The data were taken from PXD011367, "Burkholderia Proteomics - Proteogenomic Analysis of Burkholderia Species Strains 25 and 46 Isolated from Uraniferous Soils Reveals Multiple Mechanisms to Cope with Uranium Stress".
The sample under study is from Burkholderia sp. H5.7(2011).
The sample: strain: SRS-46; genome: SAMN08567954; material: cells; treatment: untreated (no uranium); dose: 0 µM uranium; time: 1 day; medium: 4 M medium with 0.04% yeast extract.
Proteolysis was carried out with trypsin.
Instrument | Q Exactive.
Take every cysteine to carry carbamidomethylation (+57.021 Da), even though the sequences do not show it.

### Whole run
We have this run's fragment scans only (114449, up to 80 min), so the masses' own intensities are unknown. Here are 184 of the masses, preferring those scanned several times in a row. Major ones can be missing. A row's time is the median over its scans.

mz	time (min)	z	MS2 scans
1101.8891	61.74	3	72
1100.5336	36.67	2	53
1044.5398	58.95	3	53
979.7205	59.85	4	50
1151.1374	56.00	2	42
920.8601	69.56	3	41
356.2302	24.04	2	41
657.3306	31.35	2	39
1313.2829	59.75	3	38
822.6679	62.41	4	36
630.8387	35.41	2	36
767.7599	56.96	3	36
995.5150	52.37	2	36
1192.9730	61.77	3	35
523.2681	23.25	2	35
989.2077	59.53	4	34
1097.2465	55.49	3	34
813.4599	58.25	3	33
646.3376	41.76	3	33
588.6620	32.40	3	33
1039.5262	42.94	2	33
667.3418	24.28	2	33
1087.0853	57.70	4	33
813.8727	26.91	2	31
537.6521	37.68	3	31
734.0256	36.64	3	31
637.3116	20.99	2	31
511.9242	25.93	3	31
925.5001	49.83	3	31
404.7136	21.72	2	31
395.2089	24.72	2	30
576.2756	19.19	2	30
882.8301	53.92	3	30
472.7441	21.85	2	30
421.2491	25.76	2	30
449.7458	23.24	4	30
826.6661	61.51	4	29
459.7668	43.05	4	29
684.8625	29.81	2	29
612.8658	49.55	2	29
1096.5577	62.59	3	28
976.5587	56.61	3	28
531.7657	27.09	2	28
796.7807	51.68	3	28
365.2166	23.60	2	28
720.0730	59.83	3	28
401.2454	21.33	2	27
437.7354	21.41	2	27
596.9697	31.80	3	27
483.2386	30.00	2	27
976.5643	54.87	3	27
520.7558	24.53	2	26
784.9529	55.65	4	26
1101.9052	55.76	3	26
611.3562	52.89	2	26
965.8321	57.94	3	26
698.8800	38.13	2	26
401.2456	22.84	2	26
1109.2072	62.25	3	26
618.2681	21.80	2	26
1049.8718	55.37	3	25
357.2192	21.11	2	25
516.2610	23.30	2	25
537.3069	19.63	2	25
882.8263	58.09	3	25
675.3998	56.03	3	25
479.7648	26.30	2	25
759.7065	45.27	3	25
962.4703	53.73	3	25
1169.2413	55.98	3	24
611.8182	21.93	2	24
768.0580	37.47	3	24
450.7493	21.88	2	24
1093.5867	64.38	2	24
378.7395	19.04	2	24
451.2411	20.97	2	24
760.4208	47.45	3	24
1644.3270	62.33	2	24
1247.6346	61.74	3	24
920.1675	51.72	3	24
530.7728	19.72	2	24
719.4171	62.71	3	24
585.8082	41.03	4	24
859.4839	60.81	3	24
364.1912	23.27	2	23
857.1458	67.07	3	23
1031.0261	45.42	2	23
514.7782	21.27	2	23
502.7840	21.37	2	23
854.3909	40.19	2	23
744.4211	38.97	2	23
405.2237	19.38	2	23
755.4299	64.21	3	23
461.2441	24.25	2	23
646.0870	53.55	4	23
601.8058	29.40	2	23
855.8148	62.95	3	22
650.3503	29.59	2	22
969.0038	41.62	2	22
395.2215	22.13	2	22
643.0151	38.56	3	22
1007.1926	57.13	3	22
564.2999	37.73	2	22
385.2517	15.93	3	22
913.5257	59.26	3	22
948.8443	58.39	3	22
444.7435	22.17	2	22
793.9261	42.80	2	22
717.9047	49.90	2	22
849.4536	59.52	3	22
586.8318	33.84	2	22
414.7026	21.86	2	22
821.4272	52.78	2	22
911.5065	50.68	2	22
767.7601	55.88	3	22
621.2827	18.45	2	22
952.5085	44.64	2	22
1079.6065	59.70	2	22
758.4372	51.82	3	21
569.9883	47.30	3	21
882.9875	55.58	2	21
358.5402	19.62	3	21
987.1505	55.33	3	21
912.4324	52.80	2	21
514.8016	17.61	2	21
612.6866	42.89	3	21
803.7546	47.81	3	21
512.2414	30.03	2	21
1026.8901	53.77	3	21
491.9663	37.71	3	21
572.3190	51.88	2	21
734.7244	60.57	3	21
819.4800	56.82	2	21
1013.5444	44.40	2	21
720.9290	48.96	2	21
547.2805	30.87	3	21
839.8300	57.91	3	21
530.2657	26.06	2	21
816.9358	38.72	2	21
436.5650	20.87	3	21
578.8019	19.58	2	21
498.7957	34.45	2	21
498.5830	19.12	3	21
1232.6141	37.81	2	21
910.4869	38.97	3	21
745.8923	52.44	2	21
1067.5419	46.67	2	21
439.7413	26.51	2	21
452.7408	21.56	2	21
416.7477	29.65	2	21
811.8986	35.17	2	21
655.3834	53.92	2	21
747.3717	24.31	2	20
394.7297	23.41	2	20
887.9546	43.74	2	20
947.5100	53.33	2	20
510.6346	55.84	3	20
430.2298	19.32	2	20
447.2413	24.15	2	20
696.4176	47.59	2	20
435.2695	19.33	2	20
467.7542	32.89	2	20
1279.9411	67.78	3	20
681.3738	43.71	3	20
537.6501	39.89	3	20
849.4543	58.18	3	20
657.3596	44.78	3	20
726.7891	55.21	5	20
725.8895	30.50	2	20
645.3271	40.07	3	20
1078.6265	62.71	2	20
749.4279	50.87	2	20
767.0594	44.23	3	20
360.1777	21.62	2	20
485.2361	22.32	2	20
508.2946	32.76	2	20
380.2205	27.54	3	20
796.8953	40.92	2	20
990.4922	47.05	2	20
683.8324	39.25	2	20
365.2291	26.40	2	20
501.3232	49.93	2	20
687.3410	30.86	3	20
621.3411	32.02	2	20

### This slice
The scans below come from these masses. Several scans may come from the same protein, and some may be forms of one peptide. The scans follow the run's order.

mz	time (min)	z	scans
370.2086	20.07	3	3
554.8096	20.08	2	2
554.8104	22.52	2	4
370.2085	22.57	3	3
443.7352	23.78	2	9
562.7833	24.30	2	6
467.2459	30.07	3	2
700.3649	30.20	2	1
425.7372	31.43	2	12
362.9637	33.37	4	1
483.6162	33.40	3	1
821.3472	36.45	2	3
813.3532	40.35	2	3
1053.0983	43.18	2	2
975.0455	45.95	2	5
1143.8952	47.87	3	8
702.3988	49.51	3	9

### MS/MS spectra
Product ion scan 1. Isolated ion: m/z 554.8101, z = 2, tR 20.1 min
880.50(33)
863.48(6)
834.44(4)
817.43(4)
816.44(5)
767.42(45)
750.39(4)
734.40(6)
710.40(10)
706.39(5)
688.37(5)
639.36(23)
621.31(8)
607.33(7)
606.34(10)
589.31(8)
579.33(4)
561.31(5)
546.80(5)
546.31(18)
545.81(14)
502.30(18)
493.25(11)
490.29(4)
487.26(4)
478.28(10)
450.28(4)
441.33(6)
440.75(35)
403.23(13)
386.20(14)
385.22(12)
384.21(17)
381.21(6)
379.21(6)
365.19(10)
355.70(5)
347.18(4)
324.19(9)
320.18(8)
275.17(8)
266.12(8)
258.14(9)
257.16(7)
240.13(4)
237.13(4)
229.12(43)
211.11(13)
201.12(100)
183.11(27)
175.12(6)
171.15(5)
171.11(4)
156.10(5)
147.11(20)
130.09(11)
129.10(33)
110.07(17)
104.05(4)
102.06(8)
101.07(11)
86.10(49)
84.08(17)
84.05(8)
Best candidate: EVLGAHVQQK
Confidence in the match: near certain, 99%
Fragment matches: a2 (201.12) | L/I immonium (86.10) | y7 (767.42) | b2 (229.12) | y8++ (440.75) | y8 (880.50) | y1-H2O (129.10) | y5 (639.36) | y1 (147.11) | y4 (502.30) | prec-H2O++ 13C (546.31) | H immonium (110.07) | y7++ (384.21) | K-NH3 immonium (84.08) | y3-NH3 (386.20) | prec-H2O++ (545.81) | b2-H2O (211.11) | y3 (403.23) | y3-H2O (385.22) | Q immonium (101.07) | y1-NH3 (130.09) | internal-HVQQ (493.25) | y6 (710.40) | internal-HVQ (365.19) | y2-NH3 (258.14) | b3-H2O (324.19) | a1 (102.06) | b6-H2O (589.31) | y5++ (320.18) | E-H2O immonium (84.05) | internal-GAH (266.12) | y2 (275.17) | b6 (607.33) | y2-H2O (257.16) | internal-LGAH (379.21) | b4-H2O (381.21) | y8-NH3 (863.48) | b8-H2O (816.44) | b7 (706.39) | y6++ (355.70) | b7-H2O (688.37) | b8 (834.44) | y9++ (490.29) | y7-NH3 (750.39) | b8-NH3 (817.43) | internal-HV (237.13) | internal-LG (171.11) | y6-NH3++ (347.18) | a6 (579.33)

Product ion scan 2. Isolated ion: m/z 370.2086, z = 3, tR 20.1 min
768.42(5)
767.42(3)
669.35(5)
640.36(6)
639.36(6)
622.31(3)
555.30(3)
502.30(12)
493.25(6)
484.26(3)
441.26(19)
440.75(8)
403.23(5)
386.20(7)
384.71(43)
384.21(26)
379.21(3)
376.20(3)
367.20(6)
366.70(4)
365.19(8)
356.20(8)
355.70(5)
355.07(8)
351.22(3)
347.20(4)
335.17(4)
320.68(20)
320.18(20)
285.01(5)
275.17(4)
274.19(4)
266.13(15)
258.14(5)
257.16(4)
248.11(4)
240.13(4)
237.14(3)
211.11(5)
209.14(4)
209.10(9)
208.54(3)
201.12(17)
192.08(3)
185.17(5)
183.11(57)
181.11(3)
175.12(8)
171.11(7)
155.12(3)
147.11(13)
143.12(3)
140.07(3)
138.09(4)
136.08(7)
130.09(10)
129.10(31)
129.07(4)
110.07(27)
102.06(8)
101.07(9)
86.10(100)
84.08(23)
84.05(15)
The same neutral mass as scan 1, in a different charge state and at about the same time. Recurring here: scan 1's y3, y4, y5, y5++, y6++, y7, y7++ and y8++.
Best candidate: EVLGAHVQQK
Confidence in the match: near certain, 99%
Fragment matches: L/I immonium (86.10) | y1-H2O (129.10) | H immonium (110.07) | y7++ (384.21) | K-NH3 immonium (84.08) | y5++ (320.18) | a2 (201.12) | E-H2O immonium (84.05) | internal-GAH (266.13) | y1 (147.11) | y4 (502.30) | y1-NH3 (130.09) | Q immonium (101.07) | internal-AH (209.10) | internal-HVQ (365.19) | a1 (102.06) | y8++ (440.75) | internal-LG (171.11) | y3-NH3 (386.20) | internal-HVQQ (493.25) | y5 (639.36) | b2-H2O (211.11) | y6++ (355.70) | y2-NH3 (258.14) | y3 (403.23) | y2++ (138.09) | y2-H2O (257.16) | internal-HV-CO (209.14) | internal-GA (129.07) | internal-LGAH (379.21) | internal-HV (237.14) | internal-LG-CO (143.12) | y7 (767.42) | internal-AH-CO (181.11)

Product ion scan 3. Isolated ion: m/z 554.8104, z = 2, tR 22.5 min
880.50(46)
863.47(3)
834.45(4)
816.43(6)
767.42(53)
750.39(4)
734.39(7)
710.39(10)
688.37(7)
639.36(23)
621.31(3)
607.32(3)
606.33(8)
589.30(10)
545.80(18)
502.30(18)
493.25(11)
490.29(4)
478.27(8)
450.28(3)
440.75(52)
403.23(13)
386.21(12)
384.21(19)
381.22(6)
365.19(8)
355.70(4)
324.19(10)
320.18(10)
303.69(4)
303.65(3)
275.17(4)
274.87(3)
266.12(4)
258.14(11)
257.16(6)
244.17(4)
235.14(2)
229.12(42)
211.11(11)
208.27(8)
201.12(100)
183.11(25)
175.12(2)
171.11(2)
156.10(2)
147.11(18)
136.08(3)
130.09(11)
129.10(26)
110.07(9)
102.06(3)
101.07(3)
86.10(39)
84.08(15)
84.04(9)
Same precursor as scan 1, but 2 min later. Recurring here: scan 1's y5++, y6, y6++, y7, y7++, y8, y8++ and y9++.
Best candidate: EVLGAHVQQK
Confidence in the match: near certain, 99%
Fragment matches: a2 (201.12) | y7 (767.42) | y8++ (440.75) | y8 (880.50) | b2 (229.12) | L/I immonium (86.10) | y1-H2O (129.10) | y5 (639.36) | y7++ (384.21) | y1 (147.11) | prec-H2O++ (545.80) | y4 (502.30) | K-NH3 immonium (84.08) | y3 (403.23) | y3-NH3 (386.21) | b2-H2O (211.11) | internal-HVQQ (493.25) | y2-NH3 (258.14) | y1-NH3 (130.09) | b6-H2O (589.30) | y6 (710.39) | y5++ (320.18) | b3-H2O (324.19) | H immonium (110.07) | E-H2O immonium (84.04) | internal-HVQ (365.19) | b7-H2O (688.37) | y2-H2O (257.16) | b4-H2O (381.22) | y6++ (355.70) | y7-NH3 (750.39) | y9++ (490.29) | y2 (275.17) | b8 (834.45) | internal-GAH (266.12) | y8-NH3 (863.47) | a1 (102.06) | Q immonium (101.07) | b6 (607.32) | internal-LG (171.11)

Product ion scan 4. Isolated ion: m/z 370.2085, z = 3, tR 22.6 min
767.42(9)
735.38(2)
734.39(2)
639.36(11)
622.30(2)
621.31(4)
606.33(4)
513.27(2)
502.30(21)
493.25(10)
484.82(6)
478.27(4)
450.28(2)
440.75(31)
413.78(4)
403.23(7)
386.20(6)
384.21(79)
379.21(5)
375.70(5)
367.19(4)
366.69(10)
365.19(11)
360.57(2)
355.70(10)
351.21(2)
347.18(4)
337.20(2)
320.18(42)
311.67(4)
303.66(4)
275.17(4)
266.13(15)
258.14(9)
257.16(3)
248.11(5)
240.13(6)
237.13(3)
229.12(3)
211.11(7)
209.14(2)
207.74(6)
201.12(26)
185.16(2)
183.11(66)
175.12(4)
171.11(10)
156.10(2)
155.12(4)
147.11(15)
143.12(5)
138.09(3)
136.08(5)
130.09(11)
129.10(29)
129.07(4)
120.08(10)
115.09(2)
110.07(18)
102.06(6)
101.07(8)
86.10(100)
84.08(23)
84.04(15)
The same precursor as scan 2, but 2 min later. The peaks in common include scan 2's y3, y4, y5, y5++, y6++, y7, y7++ and y8++.
Best candidate: EVLGAHVQQK
Confidence in the match: near certain, 99%
Fragment matches: L/I immonium (86.10) | y7++ (384.21) | y5++ (320.18) | y8++ (440.75) | y1-H2O (129.10) | a2 (201.12) | K-NH3 immonium (84.08) | y4 (502.30) | H immonium (110.07) | internal-GAH (266.13) | y1 (147.11) | E-H2O immonium (84.04) | y5 (639.36) | internal-HVQ (365.19) | y1-NH3 (130.09) | y6++ (355.70) | internal-LG (171.11) | internal-HVQQ (493.25) | y7 (767.42) | y2-NH3 (258.14) | Q immonium (101.07) | b2-H2O (211.11) | y3 (403.23) | y3-NH3 (386.20) | a1 (102.06) | y7-NH3++ (375.70) | internal-LG-CO (143.12) | internal-LGAH (379.21) | y5-NH3++ (311.67) | y2 (275.17) | internal-GA (129.07) | y2++ (138.09) | b2 (229.12) | internal-HV (237.13) | y2-H2O (257.16) | internal-HV-CO (209.14)

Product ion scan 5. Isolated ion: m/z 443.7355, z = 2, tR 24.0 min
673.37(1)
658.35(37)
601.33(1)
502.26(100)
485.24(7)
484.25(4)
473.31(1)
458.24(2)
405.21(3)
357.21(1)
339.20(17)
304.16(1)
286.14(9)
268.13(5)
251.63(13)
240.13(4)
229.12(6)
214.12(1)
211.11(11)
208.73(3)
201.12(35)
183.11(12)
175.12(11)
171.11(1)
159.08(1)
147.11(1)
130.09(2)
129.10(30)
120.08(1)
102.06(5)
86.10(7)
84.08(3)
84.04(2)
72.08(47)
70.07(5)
Best candidate: EVGVPTER
Confidence in the match: near certain, 99%
Fragment matches: y4 (502.26) | V immonium (72.08) | y6 (658.35) | a2 (201.12) | y4++ (251.63) | b2-H2O (211.11) | y1 (175.12) | b3 (286.14) | y4-NH3 (485.24) | b2 (229.12) | P immonium (70.07) | b3-H2O (268.13) | a1 (102.06) | y4-H2O (484.25) | y3 (405.21) | E-H2O immonium (84.04) | y2 (304.16) | y5 (601.33)

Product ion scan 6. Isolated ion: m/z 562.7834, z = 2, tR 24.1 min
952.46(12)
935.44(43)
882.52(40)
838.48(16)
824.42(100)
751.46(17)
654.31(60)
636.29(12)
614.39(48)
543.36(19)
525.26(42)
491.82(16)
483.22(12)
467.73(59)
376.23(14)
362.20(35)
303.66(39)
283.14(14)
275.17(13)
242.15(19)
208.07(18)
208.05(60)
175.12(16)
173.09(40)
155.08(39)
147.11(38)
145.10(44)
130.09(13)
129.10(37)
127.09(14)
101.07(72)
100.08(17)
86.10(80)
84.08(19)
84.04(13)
Best candidate: ATQGLEYSGAK
Confidence in the match: near certain, 99%
Fragment matches: y8 (824.42) | L/I immonium (86.10) | Q immonium (101.07) | y6 (654.31) | y9-H2O++ (467.73) | a2 (145.10) | y9-NH3 (935.44) | y5 (525.26) | b2 (173.09) | b2-H2O (155.08) | y1 (147.11) | y1-H2O (129.10) | y4 (362.20) | K-NH3 immonium (84.08) | b3-H2O (283.14) | y3 (275.17) | y1-NH3 (130.09) | E-H2O immonium (84.04) | y9 (952.46)

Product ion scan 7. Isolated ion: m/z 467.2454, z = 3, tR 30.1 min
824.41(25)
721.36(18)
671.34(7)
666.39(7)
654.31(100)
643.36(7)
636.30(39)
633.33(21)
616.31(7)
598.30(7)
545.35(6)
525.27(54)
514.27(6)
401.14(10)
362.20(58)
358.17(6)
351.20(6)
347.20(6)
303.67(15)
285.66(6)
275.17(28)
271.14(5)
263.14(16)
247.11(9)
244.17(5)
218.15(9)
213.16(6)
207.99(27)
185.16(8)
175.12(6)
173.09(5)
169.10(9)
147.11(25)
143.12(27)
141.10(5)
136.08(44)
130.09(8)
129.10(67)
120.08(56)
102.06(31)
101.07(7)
Against scan 6, this peptide measures about 275.16 Da heavier. Recurring here: that scan's y1, y3, y4, y5 and y6.
Best candidate: FKATQGLEYSGAK
Confidence in the match: near certain, 99%
Fragment matches: y6 (654.31) | y1-H2O (129.10) | y4 (362.20) | F immonium (120.08) | y5 (525.27) | Y immonium (136.08) | y6-H2O (636.30) | E immonium (102.06) | y3 (275.17) | y1 (147.11) | b6 (633.33) | y5++ (263.14) | y2 (218.15) | y1-NH3 (130.09) | b6-NH3 (616.31) | Q immonium (101.07) | internal-ATQG (358.17) | y4-NH3++ (173.09)

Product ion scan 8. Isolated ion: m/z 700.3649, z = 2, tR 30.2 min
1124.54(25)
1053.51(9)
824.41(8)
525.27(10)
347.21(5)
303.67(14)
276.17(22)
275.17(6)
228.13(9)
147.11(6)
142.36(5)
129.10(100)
The same neutral mass as scan 7, at another charge and at about the same time. Recurring here: that scan's y1, y3 and y5.
Best candidate: FKATQGLEYSGAK
Confidence in the match: near certain, 99%
Fragment matches: y1-H2O (129.10) | y11 (1124.54) | b2 (276.17) | y5 (525.27) | y10 (1053.51) | y8 (824.41) | y3 (275.17) | y1 (147.11) | b3 (347.21)

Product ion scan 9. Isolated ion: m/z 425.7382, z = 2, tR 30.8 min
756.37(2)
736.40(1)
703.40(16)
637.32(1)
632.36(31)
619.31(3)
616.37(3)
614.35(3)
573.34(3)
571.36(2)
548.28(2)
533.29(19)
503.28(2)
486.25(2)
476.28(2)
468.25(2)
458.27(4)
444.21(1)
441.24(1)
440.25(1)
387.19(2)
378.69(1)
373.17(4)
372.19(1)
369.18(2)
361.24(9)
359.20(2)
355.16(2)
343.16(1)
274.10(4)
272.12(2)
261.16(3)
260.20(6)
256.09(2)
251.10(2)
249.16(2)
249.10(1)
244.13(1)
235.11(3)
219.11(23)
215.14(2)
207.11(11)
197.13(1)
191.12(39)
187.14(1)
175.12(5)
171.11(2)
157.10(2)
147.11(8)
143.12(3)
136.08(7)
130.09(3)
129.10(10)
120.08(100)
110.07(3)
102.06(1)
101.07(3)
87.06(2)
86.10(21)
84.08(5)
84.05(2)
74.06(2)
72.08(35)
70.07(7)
Best candidate: FAVGDTLK
Confidence in the match: near certain, 99%
Fragment matches: F immonium (120.08) | a2 (191.12) | V immonium (72.08) | y6 (632.36) | b2 (219.11) | L/I immonium (86.10) | y5 (533.29) | y7 (703.40) | y1-H2O (129.10) | y3 (361.24) | y1 (147.11) | y2 (260.20) | K-NH3 immonium (84.08) | internal-GDT (274.10) | internal-VGDT (373.17) | internal-AV-CO (143.12) | y1-NH3 (130.09) | y6-H2O (614.35) | internal-GDTL (387.19) | y4 (476.28) | T immonium (74.06) | internal-AV (171.11) | internal-GDT-H2O (256.09) | internal-TL (215.14) | internal-VG (157.10) | internal-VGD (272.12) | internal-TL-H2O (197.13) | internal-AVGD (343.16) | internal-TL-CO (187.14)

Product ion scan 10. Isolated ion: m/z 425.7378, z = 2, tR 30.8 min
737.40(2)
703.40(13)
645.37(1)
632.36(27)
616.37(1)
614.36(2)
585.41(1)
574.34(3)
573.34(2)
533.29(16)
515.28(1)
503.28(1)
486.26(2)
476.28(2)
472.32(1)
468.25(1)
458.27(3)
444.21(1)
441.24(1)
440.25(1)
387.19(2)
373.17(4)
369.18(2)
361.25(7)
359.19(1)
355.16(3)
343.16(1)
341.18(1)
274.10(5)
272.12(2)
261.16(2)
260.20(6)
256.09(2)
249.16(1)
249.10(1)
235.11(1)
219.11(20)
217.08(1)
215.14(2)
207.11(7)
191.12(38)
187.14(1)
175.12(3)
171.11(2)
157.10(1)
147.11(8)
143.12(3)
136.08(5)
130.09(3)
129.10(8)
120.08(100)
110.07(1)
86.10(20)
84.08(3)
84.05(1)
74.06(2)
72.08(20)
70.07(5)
The same precursor as scan 9 and at about the same time. The peaks in common include scan 9's b2, y1, y2, y3, y4, y5, y6 and y7.
Best candidate: FAVGDTLK
Confidence in the match: near certain, 99%
Fragment matches: F immonium (120.08) | a2 (191.12) | y6 (632.36) | b2 (219.11) | L/I immonium (86.10) | V immonium (72.08) | y5 (533.29) | y7 (703.40) | y1 (147.11) | y1-H2O (129.10) | y3 (361.25) | y2 (260.20) | internal-GDT (274.10) | internal-VGDT (373.17) | K-NH3 immonium (84.08) | y1-NH3 (130.09) | internal-AV-CO (143.12) | internal-GDTL (387.19) | T immonium (74.06) | y4 (476.28) | internal-TL (215.14) | internal-VGD (272.12) | internal-GDT-H2O (256.09) | internal-AV (171.11) | y6-H2O (614.36) | internal-TL-CO (187.14) | internal-AVGD (343.16) | internal-DT (217.08) | internal-VG (157.10) | y5-H2O (515.28)

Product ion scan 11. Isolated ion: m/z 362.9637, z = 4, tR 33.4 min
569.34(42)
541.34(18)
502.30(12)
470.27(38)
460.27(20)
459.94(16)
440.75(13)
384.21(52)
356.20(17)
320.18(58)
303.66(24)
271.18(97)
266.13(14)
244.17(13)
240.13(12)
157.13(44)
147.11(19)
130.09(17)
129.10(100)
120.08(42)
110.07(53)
Relative to scan 3, this peptide measures about 340.22 Da heavier. Recurring here: scan 3's y1, y4, y5++, y7++ and y8++. Shifted by that mass: scan 3's b2 to 569.34 (b5 here).
Best candidate: ALREVLGAHVQQK
Confidence in the match: near certain, 99%
Fragment matches: y1-H2O (129.10) | y5++ (320.18) | H immonium (110.07) | y7++ (384.21) | a2 (157.13) | b5 (569.34) | b4 (470.27) | y12+++ 13C (460.27) | y1 (147.11) | a5 (541.34) | y1-NH3 (130.09) | y12+++ (459.94) | internal-GAH (266.13) | y8++ (440.75) | y4 (502.30)

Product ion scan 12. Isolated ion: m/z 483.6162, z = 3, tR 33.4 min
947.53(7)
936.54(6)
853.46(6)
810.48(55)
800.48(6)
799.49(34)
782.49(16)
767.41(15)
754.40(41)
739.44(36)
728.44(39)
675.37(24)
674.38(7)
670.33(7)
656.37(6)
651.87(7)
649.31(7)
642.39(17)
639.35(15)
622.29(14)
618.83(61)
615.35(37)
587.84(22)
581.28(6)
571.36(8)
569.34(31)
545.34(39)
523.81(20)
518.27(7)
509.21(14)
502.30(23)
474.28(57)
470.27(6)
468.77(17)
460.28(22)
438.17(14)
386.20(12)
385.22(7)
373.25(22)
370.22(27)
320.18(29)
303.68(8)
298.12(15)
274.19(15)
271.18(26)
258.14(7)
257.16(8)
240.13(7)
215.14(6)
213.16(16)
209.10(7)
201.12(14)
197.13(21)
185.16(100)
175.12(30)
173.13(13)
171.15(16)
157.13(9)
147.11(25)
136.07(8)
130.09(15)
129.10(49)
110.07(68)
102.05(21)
Same neutral mass as scan 11, in a different charge state and at about the same time. Recurring here: scan 11's b4, b5, y1, y4 and y5++.
Best candidate: ALREVLGAHVQQK
Confidence in the match: near certain, 99%
Fragment matches: H immonium (110.07) | b9++ (474.28) | b8 (810.48) | y1-H2O (129.10) | b7 (739.44) | b5 (569.34) | y5++ (320.18) | b7++ (370.22) | y1 (147.11) | y4 (502.30) | b11++ (587.84) | E immonium (102.05) | b10++ (523.81) | a8 (782.49) | y7 (767.41) | y1-NH3 (130.09) | y5 (639.35) | y3-NH3 (386.20) | a2 (157.13) | y2-H2O (257.16) | y2-NH3 (258.14) | y3-H2O (385.22) | b12++ (651.87) | b4 (470.27)

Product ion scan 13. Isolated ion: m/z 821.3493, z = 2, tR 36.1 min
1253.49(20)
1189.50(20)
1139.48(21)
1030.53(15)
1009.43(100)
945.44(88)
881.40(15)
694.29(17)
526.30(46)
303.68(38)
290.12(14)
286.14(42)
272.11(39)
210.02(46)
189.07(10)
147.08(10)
Best candidate: GMTVDEPAFDDAM(ox)AR
Confidence in the match: very likely, 90%
Fragment matches: y9 (1009.43) | y9-CH4SO (945.44) | b3-H2O (272.11) | y11 (1253.49) | y6 (694.29) | b3 (290.12) | b2 (189.07)

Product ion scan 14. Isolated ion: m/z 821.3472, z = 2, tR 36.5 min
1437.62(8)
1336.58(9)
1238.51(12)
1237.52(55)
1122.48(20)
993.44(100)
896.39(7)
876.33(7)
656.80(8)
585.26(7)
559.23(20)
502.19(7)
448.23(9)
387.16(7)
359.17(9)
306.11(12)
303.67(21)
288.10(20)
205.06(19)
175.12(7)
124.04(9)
Best candidate: GM(ox)TVDEPAFDDAMAR
Confidence in the match: near certain, 99%
Fragment matches: y9 (993.44) | y11 (1237.52) | b3-H2O (288.10) | y10 (1122.48) | b2 (205.06) | b3 (306.11) | y12 (1336.58) | y4 (448.23) | y13 (1437.62) | b5-H2O (502.19) | y8 (896.39) | y1 (175.12)

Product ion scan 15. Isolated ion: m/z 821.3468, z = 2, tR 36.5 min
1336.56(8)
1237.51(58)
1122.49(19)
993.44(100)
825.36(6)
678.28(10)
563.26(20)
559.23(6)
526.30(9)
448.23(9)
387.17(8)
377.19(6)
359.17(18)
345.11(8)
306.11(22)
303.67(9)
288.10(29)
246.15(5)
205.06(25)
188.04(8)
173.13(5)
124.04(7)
Same precursor as scan 14 and at about the same time. The peaks in common include that scan's b2, b3, y4, y9, y10 and y11.
Best candidate: GM(ox)TVDEPAFDDAMAR
Confidence in the match: near certain, 99%
Fragment matches: y9 (993.44) | y11 (1237.51) | b3-H2O (288.10) | b2 (205.06) | b3 (306.11) | y5 (563.26) | y10 (1122.49) | y6 (678.28) | y4 (448.23) | b4-H2O (387.17) | y7 (825.36) | y2 (246.15)

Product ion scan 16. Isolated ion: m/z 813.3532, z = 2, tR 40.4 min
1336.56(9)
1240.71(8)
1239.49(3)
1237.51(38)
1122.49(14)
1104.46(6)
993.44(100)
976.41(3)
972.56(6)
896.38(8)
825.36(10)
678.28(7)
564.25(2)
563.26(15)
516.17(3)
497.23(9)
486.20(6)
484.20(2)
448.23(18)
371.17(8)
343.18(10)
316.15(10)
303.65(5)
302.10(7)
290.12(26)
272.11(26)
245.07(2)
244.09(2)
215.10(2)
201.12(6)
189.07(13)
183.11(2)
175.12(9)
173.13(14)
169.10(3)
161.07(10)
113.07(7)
Compared with scan 15, this peptide measures about 15.99 Da lighter. Shared peaks include scan 15's y4, y5, y6, y7, y9, y10 and y11. Moved by the same mass: that scan's b3 to 290.12.
Best candidate: GMTVDEPAFDDAMAR
Confidence in the match: near certain, 99%
Fragment matches: y9 (993.44) | y11 (1237.51) | b3-H2O (272.11) | b3 (290.12) | y4 (448.23) | y5 (563.26) | internal-TV-CO (173.13) | y10 (1122.49) | b2 (189.07) | y7 (825.36) | a2 (161.07) | internal-TVD (316.15) | y1 (175.12) | y9++ (497.23) | b4-H2O (371.17) | internal-DDA (302.10) | y6 (678.28) | internal-TV (201.12) | b5-H2O (486.20) | internal-PA (169.10) | y9-NH3 (976.41) | internal-VD (215.10) | internal-TV-H2O (183.11)

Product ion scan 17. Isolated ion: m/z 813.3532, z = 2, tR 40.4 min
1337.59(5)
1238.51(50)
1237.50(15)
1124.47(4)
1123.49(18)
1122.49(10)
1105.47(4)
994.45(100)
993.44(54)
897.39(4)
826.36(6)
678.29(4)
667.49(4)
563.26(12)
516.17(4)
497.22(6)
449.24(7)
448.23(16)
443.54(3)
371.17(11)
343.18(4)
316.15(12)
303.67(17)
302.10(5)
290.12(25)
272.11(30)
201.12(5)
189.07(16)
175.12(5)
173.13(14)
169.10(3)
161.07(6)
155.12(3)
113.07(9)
The same precursor as scan 16 and at about the same time. The peaks in common include scan 16's y1, y4, y5, y6, y9, y9++, y10 and y11.
Best candidate: GMTVDEPAFDDAMAR
Confidence in the match: near certain, 99%
Fragment matches: y9 (993.44) | b3-H2O (272.11) | b3 (290.12) | y4 (448.23) | b2 (189.07) | y11 (1237.50) | internal-TV-CO (173.13) | y5 (563.26) | internal-TVD (316.15) | b4-H2O (371.17) | y10 (1122.49) | a2 (161.07) | y9++ (497.22) | internal-TV (201.12) | y1 (175.12) | internal-DDA (302.10) | y10-NH3 (1105.47) | y6 (678.29) | internal-PA (169.10)

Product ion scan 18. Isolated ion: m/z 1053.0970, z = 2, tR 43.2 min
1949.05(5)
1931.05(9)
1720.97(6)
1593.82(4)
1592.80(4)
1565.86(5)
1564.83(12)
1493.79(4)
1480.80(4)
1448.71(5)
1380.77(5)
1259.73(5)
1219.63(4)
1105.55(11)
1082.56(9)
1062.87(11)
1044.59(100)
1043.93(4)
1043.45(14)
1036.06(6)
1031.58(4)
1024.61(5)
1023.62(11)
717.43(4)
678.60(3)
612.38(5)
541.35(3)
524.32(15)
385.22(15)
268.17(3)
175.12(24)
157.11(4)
Best candidate: RVEQIVNNEILANAPGIVR
Confidence in the match: very likely, 90%
Fragment matches: prec-NH3++ (1044.59) | y1 (175.12) | y5-NH3 (524.32) | b3 (385.22) | b14 (1564.83) | y10 (1023.62) | b9 (1082.56) | b18 (1931.05) | y16 (1720.97) | y13 (1380.77) | y18 (1949.05) | y6 (612.38) | y1-H2O (157.11) | b13 (1493.79) | y5 (541.35) | internal-PGI (268.17)

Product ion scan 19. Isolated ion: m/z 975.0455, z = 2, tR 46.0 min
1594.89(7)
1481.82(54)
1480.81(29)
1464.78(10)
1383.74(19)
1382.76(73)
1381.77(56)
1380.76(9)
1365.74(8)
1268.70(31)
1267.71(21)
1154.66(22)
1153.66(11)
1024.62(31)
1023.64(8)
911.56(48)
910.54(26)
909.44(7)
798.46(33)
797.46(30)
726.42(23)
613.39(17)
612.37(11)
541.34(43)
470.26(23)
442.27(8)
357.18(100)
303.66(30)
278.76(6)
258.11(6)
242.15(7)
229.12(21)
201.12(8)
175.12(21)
Against scan 18, the neutral mass is about 156.10 Da lighter. Recurring here: scan 18's y1, y5, y6, y10 and y13. Shifted by that mass: scan 18's b3 to 229.12 (b2 here).
Best candidate: VEQIVNNEILANAPGIVR
Confidence in the match: near certain, 99%
Fragment matches: b3 (357.18) | y5 (541.34) | y8 (797.46) | y9 (910.54) | y7 (726.42) | b4 (470.26) | b2 (229.12) | y1 (175.12) | y6 (612.37) | y13 (1380.76) | y10 (1023.64) | a2 (201.12)

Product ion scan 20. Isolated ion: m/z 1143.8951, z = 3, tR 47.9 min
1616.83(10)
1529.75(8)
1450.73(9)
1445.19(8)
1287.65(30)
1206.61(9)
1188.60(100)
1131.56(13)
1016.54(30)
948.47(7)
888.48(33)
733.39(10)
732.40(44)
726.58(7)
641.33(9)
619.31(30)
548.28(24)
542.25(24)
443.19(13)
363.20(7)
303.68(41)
Best candidate: AGQDAVVVLDHTPFYAESGGQVGDQGVLANASTR
Confidence in the match: very likely, 90%
Fragment matches: y12 (1188.60) | y7 (732.40) | y9 (888.48) | y6 (619.31) | y10 (1016.54) | y13 (1287.65) | y5 (548.28) | b6 (542.25) | b5 (443.19) | y11 (1131.56) | b14 (1450.73) | b12 (1206.61) | b7 (641.33) | y16 (1529.75) | y3 (363.20)

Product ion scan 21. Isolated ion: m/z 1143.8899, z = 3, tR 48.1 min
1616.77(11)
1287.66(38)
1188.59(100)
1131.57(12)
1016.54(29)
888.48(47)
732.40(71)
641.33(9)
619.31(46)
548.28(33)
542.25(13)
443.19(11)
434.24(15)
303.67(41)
Same precursor as scan 20 and at about the same time. Shared peaks include that scan's y5, y6, y7, y9, y10, y11, y12 and y13.
Best candidate: AGQDAVVVLDHTPFYAESGGQVGDQGVLANASTR
Confidence in the match: very likely, 90%
Fragment matches: y12 (1188.59) | y7 (732.40) | y9 (888.48) | y6 (619.31) | y13 (1287.66) | y5 (548.28) | y10 (1016.54) | y4 (434.24) | b6 (542.25) | y11 (1131.57) | b5 (443.19) | y17 (1616.77) | b7 (641.33)

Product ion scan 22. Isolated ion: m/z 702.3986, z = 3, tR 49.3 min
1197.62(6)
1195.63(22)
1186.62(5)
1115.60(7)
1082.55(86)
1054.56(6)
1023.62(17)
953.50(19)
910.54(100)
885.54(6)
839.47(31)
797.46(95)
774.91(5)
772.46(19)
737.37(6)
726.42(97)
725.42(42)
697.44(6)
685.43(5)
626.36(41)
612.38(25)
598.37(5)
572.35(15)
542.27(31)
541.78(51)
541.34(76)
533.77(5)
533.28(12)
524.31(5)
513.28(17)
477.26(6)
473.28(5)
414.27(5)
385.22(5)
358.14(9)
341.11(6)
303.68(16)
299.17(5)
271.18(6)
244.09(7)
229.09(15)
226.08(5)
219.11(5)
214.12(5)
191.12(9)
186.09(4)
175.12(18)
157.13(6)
Same neutral mass as scan 18, in a different charge state, but 6 min later. Recurring here: that scan's b3, b9, y1, y5, y6 and y10.
Best candidate: RVEQIVNNEILANAPGIVR
Confidence in the match: near certain, 99%
Fragment matches: y9 (910.54) | y7 (726.42) | y8 (797.46) | b9 (1082.55) | y5 (541.34) | b9++ (541.78) | b6 (725.42) | b5 (626.36) | b7 (839.47) | y6 (612.38) | b10 (1195.63) | b8 (953.50) | y1 (175.12) | y10 (1023.62) | b4 (513.28) | internal-NN (229.09) | internal-NNE (358.14) | internal-NE (244.09) | a9 (1054.56) | a6 (697.44) | y5++ (271.18) | b8++ (477.26) | y5-NH3 (524.31) | b3 (385.22) | internal-LAN (299.17) | internal-NE-H2O (226.08) | internal-VN (214.12) | internal-AN (186.09)

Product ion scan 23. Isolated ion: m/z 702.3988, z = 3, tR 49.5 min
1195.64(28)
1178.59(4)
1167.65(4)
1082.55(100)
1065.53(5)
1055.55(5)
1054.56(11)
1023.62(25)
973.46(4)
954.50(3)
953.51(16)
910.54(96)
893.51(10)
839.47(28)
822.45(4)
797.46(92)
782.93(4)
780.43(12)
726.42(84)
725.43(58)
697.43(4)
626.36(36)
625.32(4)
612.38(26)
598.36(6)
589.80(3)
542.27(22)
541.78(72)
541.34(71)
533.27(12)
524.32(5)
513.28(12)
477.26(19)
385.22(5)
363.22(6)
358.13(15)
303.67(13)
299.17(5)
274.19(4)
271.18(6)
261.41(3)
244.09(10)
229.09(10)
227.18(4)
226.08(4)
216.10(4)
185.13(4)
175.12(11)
Same precursor as scan 22 and at about the same time. The peaks in common include that scan's y1, y5, y5++, y6, y7, y8, y9 and y10.
Best candidate: RVEQIVNNEILANAPGIVR
Confidence in the match: near certain, 99%
Fragment matches: b9 (1082.55) | y9 (910.54) | y8 (797.46) | y7 (726.42) | b9++ (541.78) | y5 (541.34) | b6 (725.43) | b5 (626.36) | b10 (1195.64) | b7 (839.47) | y6 (612.38) | y10 (1023.62) | b8++ (477.26) | b8 (953.51) | internal-NNE (358.13) | y8-NH3 (780.43) | b9-NH3++ (533.27) | b4 (513.28) | a9 (1054.56) | y1 (175.12) | y9-NH3 (893.51) | internal-NN (229.09) | internal-NE (244.09) | b6++ (363.22) | y5++ (271.18) | b9-NH3 (1065.53) | y5-NH3 (524.32) | b3 (385.22) | internal-LAN (299.17) | y2 (274.19) | a10 (1167.65) | internal-LA (185.13) | b14++ (782.93) | a6 (697.43) | internal-NE-CO (216.10) | internal-IL (227.18) | b7-NH3 (822.45) | internal-NE-H2O (226.08) | b10-NH3++ (589.80)

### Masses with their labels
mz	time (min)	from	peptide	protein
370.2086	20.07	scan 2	EVLGAHVQQK	a variant or close relative of alaS
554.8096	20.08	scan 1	EVLGAHVQQK	a variant or close relative of alaS
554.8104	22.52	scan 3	EVLGAHVQQK	a variant or close relative of alaS
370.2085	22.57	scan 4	EVLGAHVQQK	a variant or close relative of alaS
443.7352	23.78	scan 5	EVGVPTER	alaS
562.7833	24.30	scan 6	ATQGLEYSGAK	a variant or close relative of alaS
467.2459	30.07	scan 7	FKATQGLEYSGAK	a variant or close relative of alaS
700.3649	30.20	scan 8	FKATQGLEYSGAK	a variant or close relative of alaS
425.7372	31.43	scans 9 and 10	FAVGDTLK	alaS
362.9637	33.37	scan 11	ALREVLGAHVQQK	a variant or close relative of alaS
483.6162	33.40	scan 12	ALREVLGAHVQQK	a variant or close relative of alaS
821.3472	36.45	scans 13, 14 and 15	GM(ox)TVDEPAFDDAMAR	alaS
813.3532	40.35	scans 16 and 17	GMTVDEPAFDDAMAR	alaS
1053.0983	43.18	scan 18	RVEQIVNNEILANAPGIVR	a variant or close relative of alaS
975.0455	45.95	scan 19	VEQIVNNEILANAPGIVR	a variant or close relative of alaS
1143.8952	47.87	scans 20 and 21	AGQDAVVVLDHTPFYAESGGQVGDQGVLANASTR	a variant or close relative of alaS
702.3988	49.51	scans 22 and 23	RVEQIVNNEILANAPGIVR	a variant or close relative of alaS

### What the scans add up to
- Scans 1, 2, 3, 4, 5, 6, 7, 8, 9, 10, 11, 12, 13, 14, 15, 16, 17, 18, 19, 20, 21, 22 and 23: 10 peptides of Alanine--tRNA ligase (alaS, A0A102KBI7, Burkholderia ubonensis) or of its close relatives.